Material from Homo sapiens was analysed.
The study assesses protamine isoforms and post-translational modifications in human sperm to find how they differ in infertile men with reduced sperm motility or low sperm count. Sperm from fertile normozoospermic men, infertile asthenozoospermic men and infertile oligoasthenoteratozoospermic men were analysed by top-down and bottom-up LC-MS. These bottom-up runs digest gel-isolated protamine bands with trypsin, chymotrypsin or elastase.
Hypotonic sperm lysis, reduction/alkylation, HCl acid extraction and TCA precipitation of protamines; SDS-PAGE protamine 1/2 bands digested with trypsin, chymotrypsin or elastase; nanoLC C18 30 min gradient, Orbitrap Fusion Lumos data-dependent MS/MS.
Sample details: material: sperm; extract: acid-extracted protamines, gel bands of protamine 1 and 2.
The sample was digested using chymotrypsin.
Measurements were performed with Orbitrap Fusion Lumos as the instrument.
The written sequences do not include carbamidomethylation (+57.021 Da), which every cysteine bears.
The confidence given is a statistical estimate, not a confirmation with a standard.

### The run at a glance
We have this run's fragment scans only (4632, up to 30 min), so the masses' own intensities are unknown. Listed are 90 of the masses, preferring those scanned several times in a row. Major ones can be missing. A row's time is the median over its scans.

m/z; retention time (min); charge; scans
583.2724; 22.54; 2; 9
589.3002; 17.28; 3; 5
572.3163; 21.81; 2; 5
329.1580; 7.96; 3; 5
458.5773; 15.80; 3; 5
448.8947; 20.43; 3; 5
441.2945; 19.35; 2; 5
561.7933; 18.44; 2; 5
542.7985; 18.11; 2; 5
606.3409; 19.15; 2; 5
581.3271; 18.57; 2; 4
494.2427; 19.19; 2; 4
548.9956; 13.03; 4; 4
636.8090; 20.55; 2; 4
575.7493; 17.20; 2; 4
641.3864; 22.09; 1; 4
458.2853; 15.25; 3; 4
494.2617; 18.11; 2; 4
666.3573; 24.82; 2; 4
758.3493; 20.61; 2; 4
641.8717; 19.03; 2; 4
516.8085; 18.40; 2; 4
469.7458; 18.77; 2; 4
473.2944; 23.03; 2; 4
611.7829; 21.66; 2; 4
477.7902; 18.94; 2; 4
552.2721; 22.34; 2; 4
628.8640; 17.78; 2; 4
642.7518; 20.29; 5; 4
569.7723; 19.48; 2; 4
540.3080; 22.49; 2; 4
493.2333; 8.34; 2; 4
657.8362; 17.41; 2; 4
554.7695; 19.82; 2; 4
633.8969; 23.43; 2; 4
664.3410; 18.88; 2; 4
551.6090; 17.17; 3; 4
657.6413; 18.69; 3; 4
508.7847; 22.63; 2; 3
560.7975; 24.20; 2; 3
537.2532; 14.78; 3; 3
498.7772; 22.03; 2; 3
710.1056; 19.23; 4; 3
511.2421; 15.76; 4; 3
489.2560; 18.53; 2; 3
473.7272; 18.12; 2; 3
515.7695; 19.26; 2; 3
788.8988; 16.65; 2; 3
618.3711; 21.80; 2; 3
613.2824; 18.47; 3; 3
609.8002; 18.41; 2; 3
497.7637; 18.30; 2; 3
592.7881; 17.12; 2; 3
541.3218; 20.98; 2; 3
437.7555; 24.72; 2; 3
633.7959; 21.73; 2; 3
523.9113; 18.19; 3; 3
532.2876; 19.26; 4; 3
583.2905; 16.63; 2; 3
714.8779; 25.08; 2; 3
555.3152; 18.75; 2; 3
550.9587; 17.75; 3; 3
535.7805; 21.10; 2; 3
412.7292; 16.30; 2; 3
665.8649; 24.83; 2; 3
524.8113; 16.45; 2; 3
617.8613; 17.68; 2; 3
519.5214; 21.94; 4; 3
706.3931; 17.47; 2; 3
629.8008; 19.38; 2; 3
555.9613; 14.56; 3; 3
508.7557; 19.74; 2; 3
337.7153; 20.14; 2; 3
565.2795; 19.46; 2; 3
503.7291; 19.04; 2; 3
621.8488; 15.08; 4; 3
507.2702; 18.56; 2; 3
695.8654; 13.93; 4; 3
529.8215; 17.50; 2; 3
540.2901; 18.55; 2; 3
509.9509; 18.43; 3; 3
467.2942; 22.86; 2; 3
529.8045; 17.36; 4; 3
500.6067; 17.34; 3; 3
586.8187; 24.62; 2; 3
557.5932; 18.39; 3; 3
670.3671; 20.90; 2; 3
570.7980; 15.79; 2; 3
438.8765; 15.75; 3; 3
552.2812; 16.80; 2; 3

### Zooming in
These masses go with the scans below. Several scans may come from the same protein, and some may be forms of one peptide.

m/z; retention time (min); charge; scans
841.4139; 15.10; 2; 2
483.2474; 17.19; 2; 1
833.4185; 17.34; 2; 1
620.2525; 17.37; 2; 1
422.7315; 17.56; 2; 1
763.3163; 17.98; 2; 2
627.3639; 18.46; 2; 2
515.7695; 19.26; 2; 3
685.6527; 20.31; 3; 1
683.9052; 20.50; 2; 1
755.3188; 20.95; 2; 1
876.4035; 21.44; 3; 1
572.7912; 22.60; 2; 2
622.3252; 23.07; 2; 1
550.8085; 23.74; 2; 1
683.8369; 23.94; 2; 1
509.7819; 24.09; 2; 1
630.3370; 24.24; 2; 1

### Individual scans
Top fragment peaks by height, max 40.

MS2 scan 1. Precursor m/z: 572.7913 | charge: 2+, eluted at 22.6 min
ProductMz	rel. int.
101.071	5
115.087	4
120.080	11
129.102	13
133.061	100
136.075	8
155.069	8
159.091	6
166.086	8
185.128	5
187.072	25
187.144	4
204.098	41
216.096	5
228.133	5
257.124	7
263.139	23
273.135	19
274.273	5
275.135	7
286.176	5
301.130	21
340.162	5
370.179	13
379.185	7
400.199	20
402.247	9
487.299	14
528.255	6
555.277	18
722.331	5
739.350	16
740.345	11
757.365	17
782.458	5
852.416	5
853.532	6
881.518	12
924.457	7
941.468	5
Shortlist:
* NWVQQTLAAN | 0.99
From: Chymotrypsinogen A (P00766, Bos taurus), a common contaminant
Explained peaks: 101.071 Imm-Q; 133.061 y1; 159.091 Imm-W; 185.128 LA internal; 187.072 y2-NH3; 204.098 y2; 228.133 VQ internal; 257.124 y3-H2O; 273.135 a2; 275.135 y3; 286.176 TLA internal; 301.130 b2; 400.199 b3; 528.255 b4; 739.350 b6-H2O; 740.345 b6-NH3; 757.365 b6; 924.457 b8-NH3

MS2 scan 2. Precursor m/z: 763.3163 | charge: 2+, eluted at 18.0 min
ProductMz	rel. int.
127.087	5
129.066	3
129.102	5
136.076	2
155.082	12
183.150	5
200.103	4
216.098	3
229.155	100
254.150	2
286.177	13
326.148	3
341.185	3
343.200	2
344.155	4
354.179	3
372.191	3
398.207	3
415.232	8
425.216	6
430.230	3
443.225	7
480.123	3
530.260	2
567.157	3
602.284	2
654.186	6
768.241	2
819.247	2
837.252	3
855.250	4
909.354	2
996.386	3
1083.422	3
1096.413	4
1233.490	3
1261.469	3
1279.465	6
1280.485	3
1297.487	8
Shortlist:
* AGASGVSSCM[Oxidation]GDSGGPL | 0.99
From: Chymotrypsinogen A (P00766, Bos taurus) (or a close relative), a common contaminant
Explained peaks: 127.087 GP-CO internal; 129.066 b2; 155.082 GP internal; 200.103 b3; 216.098 GAS internal; 229.155 y2; 286.177 y3; 326.148 b5-H2O; 343.200 y4; 344.155 b5; 415.232 a6; 425.216 b6-H2O; 430.230 y5; 443.225 b6; 480.123 CM[Oxidation]GD internal; 530.260 b7; 602.284 y7; 909.354 y9; 996.386 y10; 1083.422 y11; 1096.413 b12; 1233.490 b15-CH4SO; 1279.465 b15-H2O; 1297.487 b15

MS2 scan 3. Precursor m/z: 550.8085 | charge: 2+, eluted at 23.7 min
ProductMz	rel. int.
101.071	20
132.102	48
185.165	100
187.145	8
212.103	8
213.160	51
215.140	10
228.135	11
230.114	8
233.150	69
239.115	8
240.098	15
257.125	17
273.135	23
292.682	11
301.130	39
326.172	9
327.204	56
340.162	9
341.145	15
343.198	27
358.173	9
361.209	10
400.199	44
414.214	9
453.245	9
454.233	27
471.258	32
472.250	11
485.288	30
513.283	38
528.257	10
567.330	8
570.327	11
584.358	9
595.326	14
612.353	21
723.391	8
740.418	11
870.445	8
Shortlist:
* LVNWVQQTL | 0.99
From: Chymotrypsinogen A (P00766, Bos taurus), a common contaminant
Explained peaks: 101.071 Imm-Q; 132.102 y1; 185.165 a2; 212.103 QT-H2O internal; 213.160 b2; 215.140 y2-H2O; 228.135 VQ internal; 230.114 QT internal; 233.150 y2; 257.125 QQ internal; 273.135 NW-CO internal; 301.130 NW internal; 327.204 b3; 340.162 QQT-H2O internal; 343.198 y3-H2O; 358.173 QQT internal; 361.209 y3; 400.199 VNW internal; 414.214 WVQ internal; 471.258 y4-H2O; 485.288 a4; 513.283 b4; 528.257 NWVQ internal; 570.327 y5-H2O; 584.358 a5; 595.326 b5-NH3; 612.353 b5; 723.391 b6-NH3; 740.418 b6; 870.445 y7-H2O

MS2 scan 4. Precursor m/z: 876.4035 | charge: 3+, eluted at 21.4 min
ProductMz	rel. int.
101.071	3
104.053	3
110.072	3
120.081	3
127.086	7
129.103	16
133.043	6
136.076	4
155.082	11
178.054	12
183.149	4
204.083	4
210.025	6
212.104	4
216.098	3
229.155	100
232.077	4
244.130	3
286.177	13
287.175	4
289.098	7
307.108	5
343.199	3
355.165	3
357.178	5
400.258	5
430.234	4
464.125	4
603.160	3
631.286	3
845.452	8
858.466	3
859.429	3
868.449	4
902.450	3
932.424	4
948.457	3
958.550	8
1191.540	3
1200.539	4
Relative to scan 2, the neutral mass is about 1101.57 Da heavier. The peaks in common include scan 2's y2, y3, y4 and y5.
Shortlist:
* GTKIKDAMICAGASGVSSCMGDSGGPL | 0.90
From: Chymotrypsinogen A (P00766, Bos taurus), a common contaminant
Explained peaks: 104.053 Imm-M; 127.086 GP-CO internal; 133.043 Imm-C(cam); 155.082 GP internal; 204.083 CA-CO internal; 212.104 GGP internal; 216.098 GAS internal; 229.155 y2; 232.077 CA internal; 244.130 KD internal; 286.177 y3; 287.175 b3; 289.098 CAG internal; 343.199 y4; 400.258 b4; 430.234 y5; 845.452 b8; 859.429 b18-NH3++; 958.550 b9; 1191.540 b25-NH3++

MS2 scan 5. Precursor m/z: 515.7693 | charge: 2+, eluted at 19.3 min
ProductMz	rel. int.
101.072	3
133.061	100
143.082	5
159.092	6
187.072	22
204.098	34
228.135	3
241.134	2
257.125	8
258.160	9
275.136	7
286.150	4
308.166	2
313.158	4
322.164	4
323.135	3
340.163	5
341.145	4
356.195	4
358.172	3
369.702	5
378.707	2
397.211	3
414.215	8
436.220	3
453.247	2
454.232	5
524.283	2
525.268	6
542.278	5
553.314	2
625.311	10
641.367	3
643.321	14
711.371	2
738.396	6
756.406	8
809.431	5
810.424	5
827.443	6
Compared with scan 1, the neutral mass is about 114.04 Da lighter. The peaks in common include scan 1's y1, y2 and y3. Shifted by that mass: that scan's b4 to 414.215 (b3 here), b6 to 643.321 (b5 here).
Shortlist:
* WVQQTLAAN | 0.99
From: Chymotrypsinogen A (P00766, Bos taurus), a common contaminant
Explained peaks: 101.072 Imm-Q; 133.061 y1; 143.082 AA internal; 159.092 Imm-W; 187.072 y2-NH3; 204.098 y2; 228.135 VQ internal; 257.125 y3-H2O; 258.160 a2; 275.136 y3; 340.163 QQT-H2O internal; 356.195 VQQ internal; 358.172 QQT internal; 414.215 b3; 542.278 b4; 625.311 b5-H2O; 643.321 b5; 738.396 b6-H2O; 756.406 b6; 809.431 b7-H2O; 810.424 b7-NH3; 827.443 b7

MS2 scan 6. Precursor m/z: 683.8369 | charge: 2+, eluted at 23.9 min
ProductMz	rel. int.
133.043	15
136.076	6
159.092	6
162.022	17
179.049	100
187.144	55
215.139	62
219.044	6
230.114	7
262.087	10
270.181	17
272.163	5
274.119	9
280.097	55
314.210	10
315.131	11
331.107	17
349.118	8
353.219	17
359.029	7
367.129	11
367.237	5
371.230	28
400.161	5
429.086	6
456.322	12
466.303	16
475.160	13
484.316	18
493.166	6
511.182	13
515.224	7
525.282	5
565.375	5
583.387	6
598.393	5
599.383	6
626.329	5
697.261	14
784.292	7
Shortlist:
* TLVGIVSWGSSTC | 0.99
From: Chymotrypsinogen A (P00766, Bos taurus), a common contaminant
Explained peaks: 133.043 Imm-C(cam); 159.092 Imm-W; 179.049 y1; 187.144 a2; 215.139 b2; 262.087 y2-H2O; 270.181 LVG internal; 274.119 SW internal; 280.097 y2; 314.210 b3; 349.118 y3-H2O; 353.219 b4-H2O; 367.129 y3; 371.230 b4; 456.322 a5; 466.303 b5-H2O; 484.316 b5; 511.182 y5; 565.375 b6-H2O; 583.387 b6; 697.261 y6; 784.292 y7

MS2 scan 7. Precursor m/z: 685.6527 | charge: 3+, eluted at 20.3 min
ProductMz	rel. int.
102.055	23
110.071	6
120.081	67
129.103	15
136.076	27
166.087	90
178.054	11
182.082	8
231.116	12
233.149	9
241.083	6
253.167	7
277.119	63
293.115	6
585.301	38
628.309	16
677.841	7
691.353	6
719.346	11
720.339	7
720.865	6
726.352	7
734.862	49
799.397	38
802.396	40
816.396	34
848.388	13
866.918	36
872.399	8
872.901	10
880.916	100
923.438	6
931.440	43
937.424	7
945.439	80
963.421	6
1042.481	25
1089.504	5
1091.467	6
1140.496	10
Shortlist:
* IREADVDQDGRVNYEEF | 0.99
From: Calmodulin-like protein 5 (CALML5, Q9NZT1), a common contaminant
Explained peaks: 102.055 Imm-E; 120.081 Imm-F; 136.076 Imm-Y; 166.087 y1; 253.167 b2-NH3; 277.119 y2-H2O; 293.115 YE internal; 585.301 b5; 628.309 b11++; 677.841 b12++; 726.352 b13-NH3++; 734.862 b13++; 799.397 b7; 816.396 b14++; 872.399 b15-NH3++; 872.901 b15-NH3++ isotope; 880.916 b15++; 945.439 b16++; 1042.481 b9

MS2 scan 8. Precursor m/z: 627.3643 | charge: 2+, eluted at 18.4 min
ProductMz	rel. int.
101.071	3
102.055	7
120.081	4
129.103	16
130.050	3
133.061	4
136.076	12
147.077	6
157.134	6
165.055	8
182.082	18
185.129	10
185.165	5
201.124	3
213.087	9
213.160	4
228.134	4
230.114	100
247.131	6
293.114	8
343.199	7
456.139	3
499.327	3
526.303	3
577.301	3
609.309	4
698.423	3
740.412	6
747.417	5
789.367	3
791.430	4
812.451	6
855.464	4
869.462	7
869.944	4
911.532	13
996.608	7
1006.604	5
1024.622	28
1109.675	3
Shortlist:
* GKVTIAQGGVLPN | 0.99
From: Histone H2A.J (H2AJ, Q9BTM1) (or a close relative)
Explained peaks: 101.071 Imm-Q; 133.061 y1; 157.134 IA-CO internal; 185.129 IA internal; 185.165 VL-CO internal; 201.124 VT internal; 213.087 y2-NH3; 213.160 VL internal; 230.114 y2; 343.199 y3; 499.327 b5; 698.423 b7; 911.532 b10; 1006.604 b11-H2O; 1024.622 b11

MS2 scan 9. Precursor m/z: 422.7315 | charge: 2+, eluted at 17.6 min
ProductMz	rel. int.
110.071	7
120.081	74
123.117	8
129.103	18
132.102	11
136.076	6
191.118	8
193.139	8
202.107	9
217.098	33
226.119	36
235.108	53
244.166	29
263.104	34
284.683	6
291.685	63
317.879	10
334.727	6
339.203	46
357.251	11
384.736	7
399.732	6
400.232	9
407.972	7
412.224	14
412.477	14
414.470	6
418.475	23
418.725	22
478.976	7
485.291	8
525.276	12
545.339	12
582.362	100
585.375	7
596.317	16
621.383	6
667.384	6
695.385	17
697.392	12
Shortlist:
* FDPQIPK | 0.95
From: Beta-casein (CSN2, P05814)
Explained peaks: 120.081 Imm-F; 129.103 y1-H2O; 226.119 PQ internal; 235.108 a2; 244.166 y2; 263.104 b2; 291.685 y5++; 339.203 PQI internal; 357.251 y3; 582.362 y5; 697.392 y6

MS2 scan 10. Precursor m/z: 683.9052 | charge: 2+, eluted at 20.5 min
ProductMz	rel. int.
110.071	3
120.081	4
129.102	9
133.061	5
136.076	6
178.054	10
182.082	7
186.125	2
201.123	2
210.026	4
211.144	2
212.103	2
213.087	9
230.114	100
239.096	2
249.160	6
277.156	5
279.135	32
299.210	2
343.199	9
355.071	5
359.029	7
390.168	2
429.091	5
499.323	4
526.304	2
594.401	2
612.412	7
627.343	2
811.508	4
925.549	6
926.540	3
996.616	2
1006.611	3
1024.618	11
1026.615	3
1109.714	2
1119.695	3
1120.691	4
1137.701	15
Relative to scan 8, the neutral mass is about 113.08 Da heavier. Recurring here: scan 8's y1, y2 and y3. Moved by the same mass: that scan's b5 to 612.412 (b6 here), b7 to 811.508 (b8 here), b10 to 1024.618 (b11 here), b11 to 1137.701 (b12 here).
Shortlist:
* LGKVTIAQGGVLPN | 0.99
From: Histone H2A.J (H2AJ, Q9BTM1) (or a close relative)
Explained peaks: 133.061 y1; 186.125 GK internal; 201.123 VT internal; 211.144 LP internal; 212.103 y2-H2O; 213.087 y2-NH3; 230.114 y2; 299.210 b3; 343.199 y3; 499.323 b5; 594.401 b6-H2O; 612.412 b6; 811.508 b8; 925.549 b10; 1006.611 b11-H2O; 1024.618 b11; 1109.714 a12; 1119.695 b12-H2O; 1120.691 b12-H2O isotope; 1137.701 b12

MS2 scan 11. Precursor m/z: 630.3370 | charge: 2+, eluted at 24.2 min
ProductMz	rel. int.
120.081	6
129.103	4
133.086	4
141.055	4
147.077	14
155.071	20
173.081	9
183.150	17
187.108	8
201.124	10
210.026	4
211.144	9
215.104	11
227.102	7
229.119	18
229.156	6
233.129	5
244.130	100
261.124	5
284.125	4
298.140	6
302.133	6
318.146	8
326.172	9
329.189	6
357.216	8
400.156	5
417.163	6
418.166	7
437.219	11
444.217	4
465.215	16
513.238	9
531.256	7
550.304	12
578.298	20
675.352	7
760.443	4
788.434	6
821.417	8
Shortlist:
* VEPIPYGFLPQ | 0.99
From: Beta-casein (CSN2, P05814)
Explained peaks: 120.081 Imm-F; 147.077 y1; 183.150 PI-CO internal; 201.124 a2; 211.144 PI internal; 227.102 y2-NH3; 229.119 b2; 233.129 PY-CO internal; 244.130 y2; 261.124 PY internal; 318.146 PYG internal; 326.172 b3; 357.216 y3; 465.215 PYGF internal; 578.298 PYGFL internal; 675.352 PIPYGF internal; 821.417 y7

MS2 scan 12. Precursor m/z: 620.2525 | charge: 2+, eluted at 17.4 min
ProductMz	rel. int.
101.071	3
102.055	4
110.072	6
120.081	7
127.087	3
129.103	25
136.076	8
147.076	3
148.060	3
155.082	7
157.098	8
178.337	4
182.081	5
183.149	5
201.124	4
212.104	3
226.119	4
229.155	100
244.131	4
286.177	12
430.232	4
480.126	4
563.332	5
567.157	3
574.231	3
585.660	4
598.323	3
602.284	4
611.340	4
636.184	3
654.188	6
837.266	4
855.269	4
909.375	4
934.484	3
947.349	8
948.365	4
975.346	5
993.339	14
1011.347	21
Against scan 2, this peptide measures about 286.13 Da lighter. The peaks in common include that scan's y2, y3, y5 and y7. Moved by the same mass: scan 2's b6 to 157.098 (b2 here), b7 to 244.131 (b3 here), b15 to 1011.347 (b11 here).
Shortlist:
* GVSSCM[Oxidation]GDSGGPL | 0.99
From: Chymotrypsinogen A (P00766, Bos taurus) (or a close relative), a common contaminant
Explained peaks: 127.087 GP-CO internal; 129.103 a2; 155.082 GP internal; 157.098 b2; 212.104 GGP internal; 226.119 b3-H2O; 229.155 y2; 244.131 b3; 286.177 y3; 430.232 y5; 480.126 CM[Oxidation]GD internal; 574.231 b6-CH4SO; 602.284 y7; 947.349 b11-CH4SO; 993.339 b11-H2O; 1011.347 b11

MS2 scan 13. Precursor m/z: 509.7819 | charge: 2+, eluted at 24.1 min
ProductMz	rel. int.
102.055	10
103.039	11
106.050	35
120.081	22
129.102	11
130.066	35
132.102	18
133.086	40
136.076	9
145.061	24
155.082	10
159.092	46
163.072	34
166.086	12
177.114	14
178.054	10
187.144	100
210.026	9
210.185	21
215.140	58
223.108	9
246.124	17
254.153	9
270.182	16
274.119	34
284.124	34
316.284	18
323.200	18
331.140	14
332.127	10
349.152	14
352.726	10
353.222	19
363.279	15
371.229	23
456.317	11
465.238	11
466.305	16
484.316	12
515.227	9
Against scan 6, this peptide measures about 348.11 Da lighter. The peaks in common include that scan's b2, b4 and b5. Moved by the same mass: that scan's y5 to 163.072 (y2 here), y6 to 349.152 (y3 here).
Shortlist:
* TLVGIVSWGS | 0.99
From: Chymotrypsinogen A (P00766, Bos taurus) (or a close relative), a common contaminant
Explained peaks: 106.050 y1; 145.061 y2-H2O; 159.092 Imm-W; 163.072 y2; 187.144 a2; 215.140 b2; 246.124 SW-CO internal; 270.182 LVG internal; 274.119 SW internal; 331.140 y3-H2O; 349.152 y3; 353.222 b4-H2O; 371.229 b4; 456.317 a5; 466.305 b5-H2O; 484.316 b5

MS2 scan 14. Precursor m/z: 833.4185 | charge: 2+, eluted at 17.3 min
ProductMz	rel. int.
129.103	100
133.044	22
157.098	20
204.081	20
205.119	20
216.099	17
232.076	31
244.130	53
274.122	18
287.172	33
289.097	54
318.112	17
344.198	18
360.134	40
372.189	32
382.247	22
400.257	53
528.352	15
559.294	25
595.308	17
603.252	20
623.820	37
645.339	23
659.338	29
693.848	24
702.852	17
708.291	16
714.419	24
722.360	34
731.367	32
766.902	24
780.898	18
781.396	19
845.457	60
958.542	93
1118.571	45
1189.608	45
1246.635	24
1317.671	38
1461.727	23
Against scan 4, the neutral mass is about 961.37 Da lighter. Shared peaks include that scan's b3, b4, b8 and b9.
Shortlist:
* GTKIKDAMICAGASGVS | 0.99
From: Chymotrypsinogen A (P00766, Bos taurus), a common contaminant
Explained peaks: 129.103 GV-CO internal; 133.044 Imm-C(cam); 157.098 GV internal; 204.081 CA-CO internal; 205.119 y2; 216.099 GAS internal; 232.076 CA internal; 244.130 y3-H2O; 274.122 IC internal; 287.172 b3; 289.097 CAG internal; 318.112 DAM internal; 360.134 CAGA internal; 382.247 b4-H2O; 400.257 b4; 528.352 b5; 595.308 b11++; 623.820 b12++; 659.338 b13++; 693.848 b14-H2O++; 702.852 b14++; 714.419 b7; 722.360 b15-H2O++; 731.367 b15++; 780.898 b16++; 781.396 b16++ isotope; 845.457 b8; 958.542 b9; 1118.571 b10; 1189.608 b11; 1246.635 b12; 1317.671 b13; 1461.727 b15

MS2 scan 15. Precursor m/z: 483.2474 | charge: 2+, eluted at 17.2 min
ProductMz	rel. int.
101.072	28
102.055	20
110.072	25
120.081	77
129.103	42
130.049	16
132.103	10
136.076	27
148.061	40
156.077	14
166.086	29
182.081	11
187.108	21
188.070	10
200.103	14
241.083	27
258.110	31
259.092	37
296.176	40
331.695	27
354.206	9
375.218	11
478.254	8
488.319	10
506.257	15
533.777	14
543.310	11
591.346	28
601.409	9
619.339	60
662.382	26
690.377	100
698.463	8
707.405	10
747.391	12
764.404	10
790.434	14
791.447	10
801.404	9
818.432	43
Shortlist:
* FARMLAQE | 0.99
From: Calmodulin-like protein 5 (CALML5, Q9NZT1), a common contaminant
Explained peaks: 101.072 Imm-Q; 102.055 Imm-E; 120.081 Imm-F; 130.049 y1-H2O; 148.061 y1; 200.103 AQ internal; 258.110 y2-H2O; 259.092 y2-NH3; 375.218 b3; 506.257 b4; 591.346 a5; 619.339 b5; 662.382 a6; 690.377 b6; 747.391 y6; 801.404 b7-NH3; 818.432 b7

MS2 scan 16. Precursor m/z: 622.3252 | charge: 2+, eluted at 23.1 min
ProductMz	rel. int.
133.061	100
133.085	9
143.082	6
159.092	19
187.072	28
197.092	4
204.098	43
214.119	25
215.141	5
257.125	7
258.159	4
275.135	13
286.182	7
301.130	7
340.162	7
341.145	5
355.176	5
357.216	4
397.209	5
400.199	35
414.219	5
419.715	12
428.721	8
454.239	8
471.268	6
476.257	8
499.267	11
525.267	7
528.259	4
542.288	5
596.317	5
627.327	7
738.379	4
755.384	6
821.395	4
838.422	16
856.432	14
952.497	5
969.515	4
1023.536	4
Relative to scan 1, the neutral mass is about 99.07 Da heavier. Recurring here: scan 1's y1, y2 and y3. Moved by the same mass: scan 1's b2 to 400.199 (b3 here), b3 to 499.267 (b4 here), b4 to 627.327 (b5 here), b6 to 856.432 (b7 here).
Shortlist:
* VNWVQQTLAAN | 0.99
From: Chymotrypsinogen A (P00766, Bos taurus), a common contaminant
Explained peaks: 133.061 y1; 143.082 AA internal; 159.092 Imm-W; 187.072 y2-NH3; 197.092 b2-NH3; 204.098 y2; 214.119 b2; 215.141 TL internal; 257.125 y3-H2O; 275.135 y3; 301.130 NW internal; 357.216 TLAA internal; 400.199 b3; 499.267 b4; 528.259 NWVQ internal; 627.327 b5; 755.384 b6; 838.422 b7-H2O; 856.432 b7; 952.497 b8-NH3; 969.515 b8; 1023.536 b9-NH3

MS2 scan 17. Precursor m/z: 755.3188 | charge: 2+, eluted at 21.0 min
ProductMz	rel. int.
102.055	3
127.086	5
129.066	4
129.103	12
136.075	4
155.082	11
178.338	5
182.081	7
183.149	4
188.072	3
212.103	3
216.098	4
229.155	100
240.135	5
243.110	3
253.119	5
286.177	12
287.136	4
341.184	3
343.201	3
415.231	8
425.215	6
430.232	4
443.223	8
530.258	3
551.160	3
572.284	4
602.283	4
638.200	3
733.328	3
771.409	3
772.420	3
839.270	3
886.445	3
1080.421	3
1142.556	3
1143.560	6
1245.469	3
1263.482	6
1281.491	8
Against scan 2, this peptide measures about 15.99 Da lighter. Recurring here: scan 2's b2, b6, b7, y2, y3, y4, y5 and y7. Moved by the same mass: scan 2's b12 to 1080.421, b15 to 1281.491.
Shortlist:
* AGASGVSSCMGDSGGPL | 0.99
From: Chymotrypsinogen A (P00766, Bos taurus) (or a close relative), a common contaminant
Explained peaks: 127.086 GP-CO internal; 129.066 b2; 155.082 GP internal; 212.103 GGP internal; 216.098 GAS internal; 229.155 y2; 286.177 y3; 287.136 b4; 343.201 y4; 415.231 a6; 425.215 b6-H2O; 430.232 y5; 443.223 b6; 530.258 b7; 602.283 y7; 733.328 y8; 1080.421 b12; 1263.482 b15-H2O; 1281.491 b15

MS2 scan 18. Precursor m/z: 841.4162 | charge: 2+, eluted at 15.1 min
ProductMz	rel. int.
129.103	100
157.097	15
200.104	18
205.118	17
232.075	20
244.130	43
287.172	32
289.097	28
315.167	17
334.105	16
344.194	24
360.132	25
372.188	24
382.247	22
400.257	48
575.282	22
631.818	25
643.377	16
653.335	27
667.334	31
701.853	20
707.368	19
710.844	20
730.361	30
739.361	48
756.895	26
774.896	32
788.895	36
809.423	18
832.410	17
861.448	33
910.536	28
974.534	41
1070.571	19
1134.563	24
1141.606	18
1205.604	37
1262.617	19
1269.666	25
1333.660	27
Against scan 14, the neutral mass is about 16.00 Da heavier. Shared peaks include scan 14's b3, b4 and y2. Moved by the same mass: scan 14's b8 to 861.448, b9 to 974.534, b10 to 1134.563, b11 to 1205.604, b12 to 1262.617.
Shortlist:
* GTKIKDAM[Oxidation]ICAGASGVS | 0.99
From: Chymotrypsinogen A (P00766, Bos taurus), a common contaminant
Explained peaks: 129.103 GV-CO internal; 157.097 GV internal; 200.104 AGA internal; 205.118 y2; 232.075 CA internal; 244.130 y3-H2O; 287.172 b3; 289.097 CAG internal; 315.167 KDA internal; 334.105 DAM[Oxidation] internal; 360.132 CAGA internal; 382.247 b4-H2O; 400.257 b4; 631.818 b12++; 643.377 b6; 667.334 b13++; 710.844 b14++; 730.361 b15-H2O++; 739.361 b15++; 788.895 b16++; 809.423 p-CH4SO++; 832.410 p-H2O++; 861.448 b8; 910.536 b9-CH4SO; 974.534 b9; 1070.571 b10-CH4SO; 1134.563 b10; 1141.606 b11-CH4SO; 1205.604 b11; 1262.617 b12; 1269.666 b13-CH4SO; 1333.660 b13

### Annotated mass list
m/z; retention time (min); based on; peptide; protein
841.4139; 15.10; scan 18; GTKIKDAM[Oxidation]ICAGASGVS; Chymotrypsinogen A (P00766) of Bos taurus, a contaminant
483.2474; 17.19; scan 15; FARMLAQE; CALML5, a contaminant
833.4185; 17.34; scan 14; GTKIKDAMICAGASGVS; Chymotrypsinogen A (P00766) of Bos taurus, a contaminant
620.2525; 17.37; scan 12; GVSSCM[Oxidation]GDSGGPL; Chymotrypsinogen A (P00766) of Bos taurus (or a close relative), a contaminant
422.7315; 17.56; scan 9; FDPQIPK; CSN2
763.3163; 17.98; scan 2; AGASGVSSCM[Oxidation]GDSGGPL; Chymotrypsinogen A (P00766) of Bos taurus (or a close relative), a contaminant
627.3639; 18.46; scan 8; GKVTIAQGGVLPN; H2AJ (or a close relative)
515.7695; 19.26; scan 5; WVQQTLAAN; Chymotrypsinogen A (P00766) of Bos taurus, a contaminant
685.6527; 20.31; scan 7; IREADVDQDGRVNYEEF; CALML5, a contaminant
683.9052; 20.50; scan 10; LGKVTIAQGGVLPN; H2AJ (or a close relative)
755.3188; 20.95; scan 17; AGASGVSSCMGDSGGPL; Chymotrypsinogen A (P00766) of Bos taurus (or a close relative), a contaminant
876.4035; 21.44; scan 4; GTKIKDAMICAGASGVSSCMGDSGGPL; Chymotrypsinogen A (P00766) of Bos taurus, a contaminant
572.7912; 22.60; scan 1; NWVQQTLAAN; Chymotrypsinogen A (P00766) of Bos taurus, a contaminant
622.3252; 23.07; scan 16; VNWVQQTLAAN; Chymotrypsinogen A (P00766) of Bos taurus, a contaminant
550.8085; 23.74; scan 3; LVNWVQQTL; Chymotrypsinogen A (P00766) of Bos taurus, a contaminant
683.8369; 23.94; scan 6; TLVGIVSWGSSTC; Chymotrypsinogen A (P00766) of Bos taurus, a contaminant
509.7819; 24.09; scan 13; TLVGIVSWGS; Chymotrypsinogen A (P00766) of Bos taurus (or a close relative), a contaminant
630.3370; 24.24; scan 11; VEPIPYGFLPQ; CSN2

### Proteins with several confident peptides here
- Scans 1, 2, 3, 4, 5, 6, 12, 13, 14, 16, 17 and 18: 10 peptides of Chymotrypsinogen A (P00766, Bos taurus), a common contaminant. These scans cover residues 173-199, 208-220 and 234-245 of its 245 residues. 3 of the peptides could also come from a close relative.
- Scans 7 and 15: 2 peptides of Calmodulin-like protein 5 (CALML5, Q9NZT1), a common contaminant. These scans cover residues 123-146 of its 146 residues.
- Scans 8 and 10: 2 peptides of Histone H2A.J (H2AJ, Q9BTM1). These scans cover residues 98-111 of its 129 residues. Each could also come from a close relative.
- Scans 9 and 11: 2 peptides of Beta-casein (CSN2, P05814). These scans cover residues 69-79 and 126-132 of its 226 residues.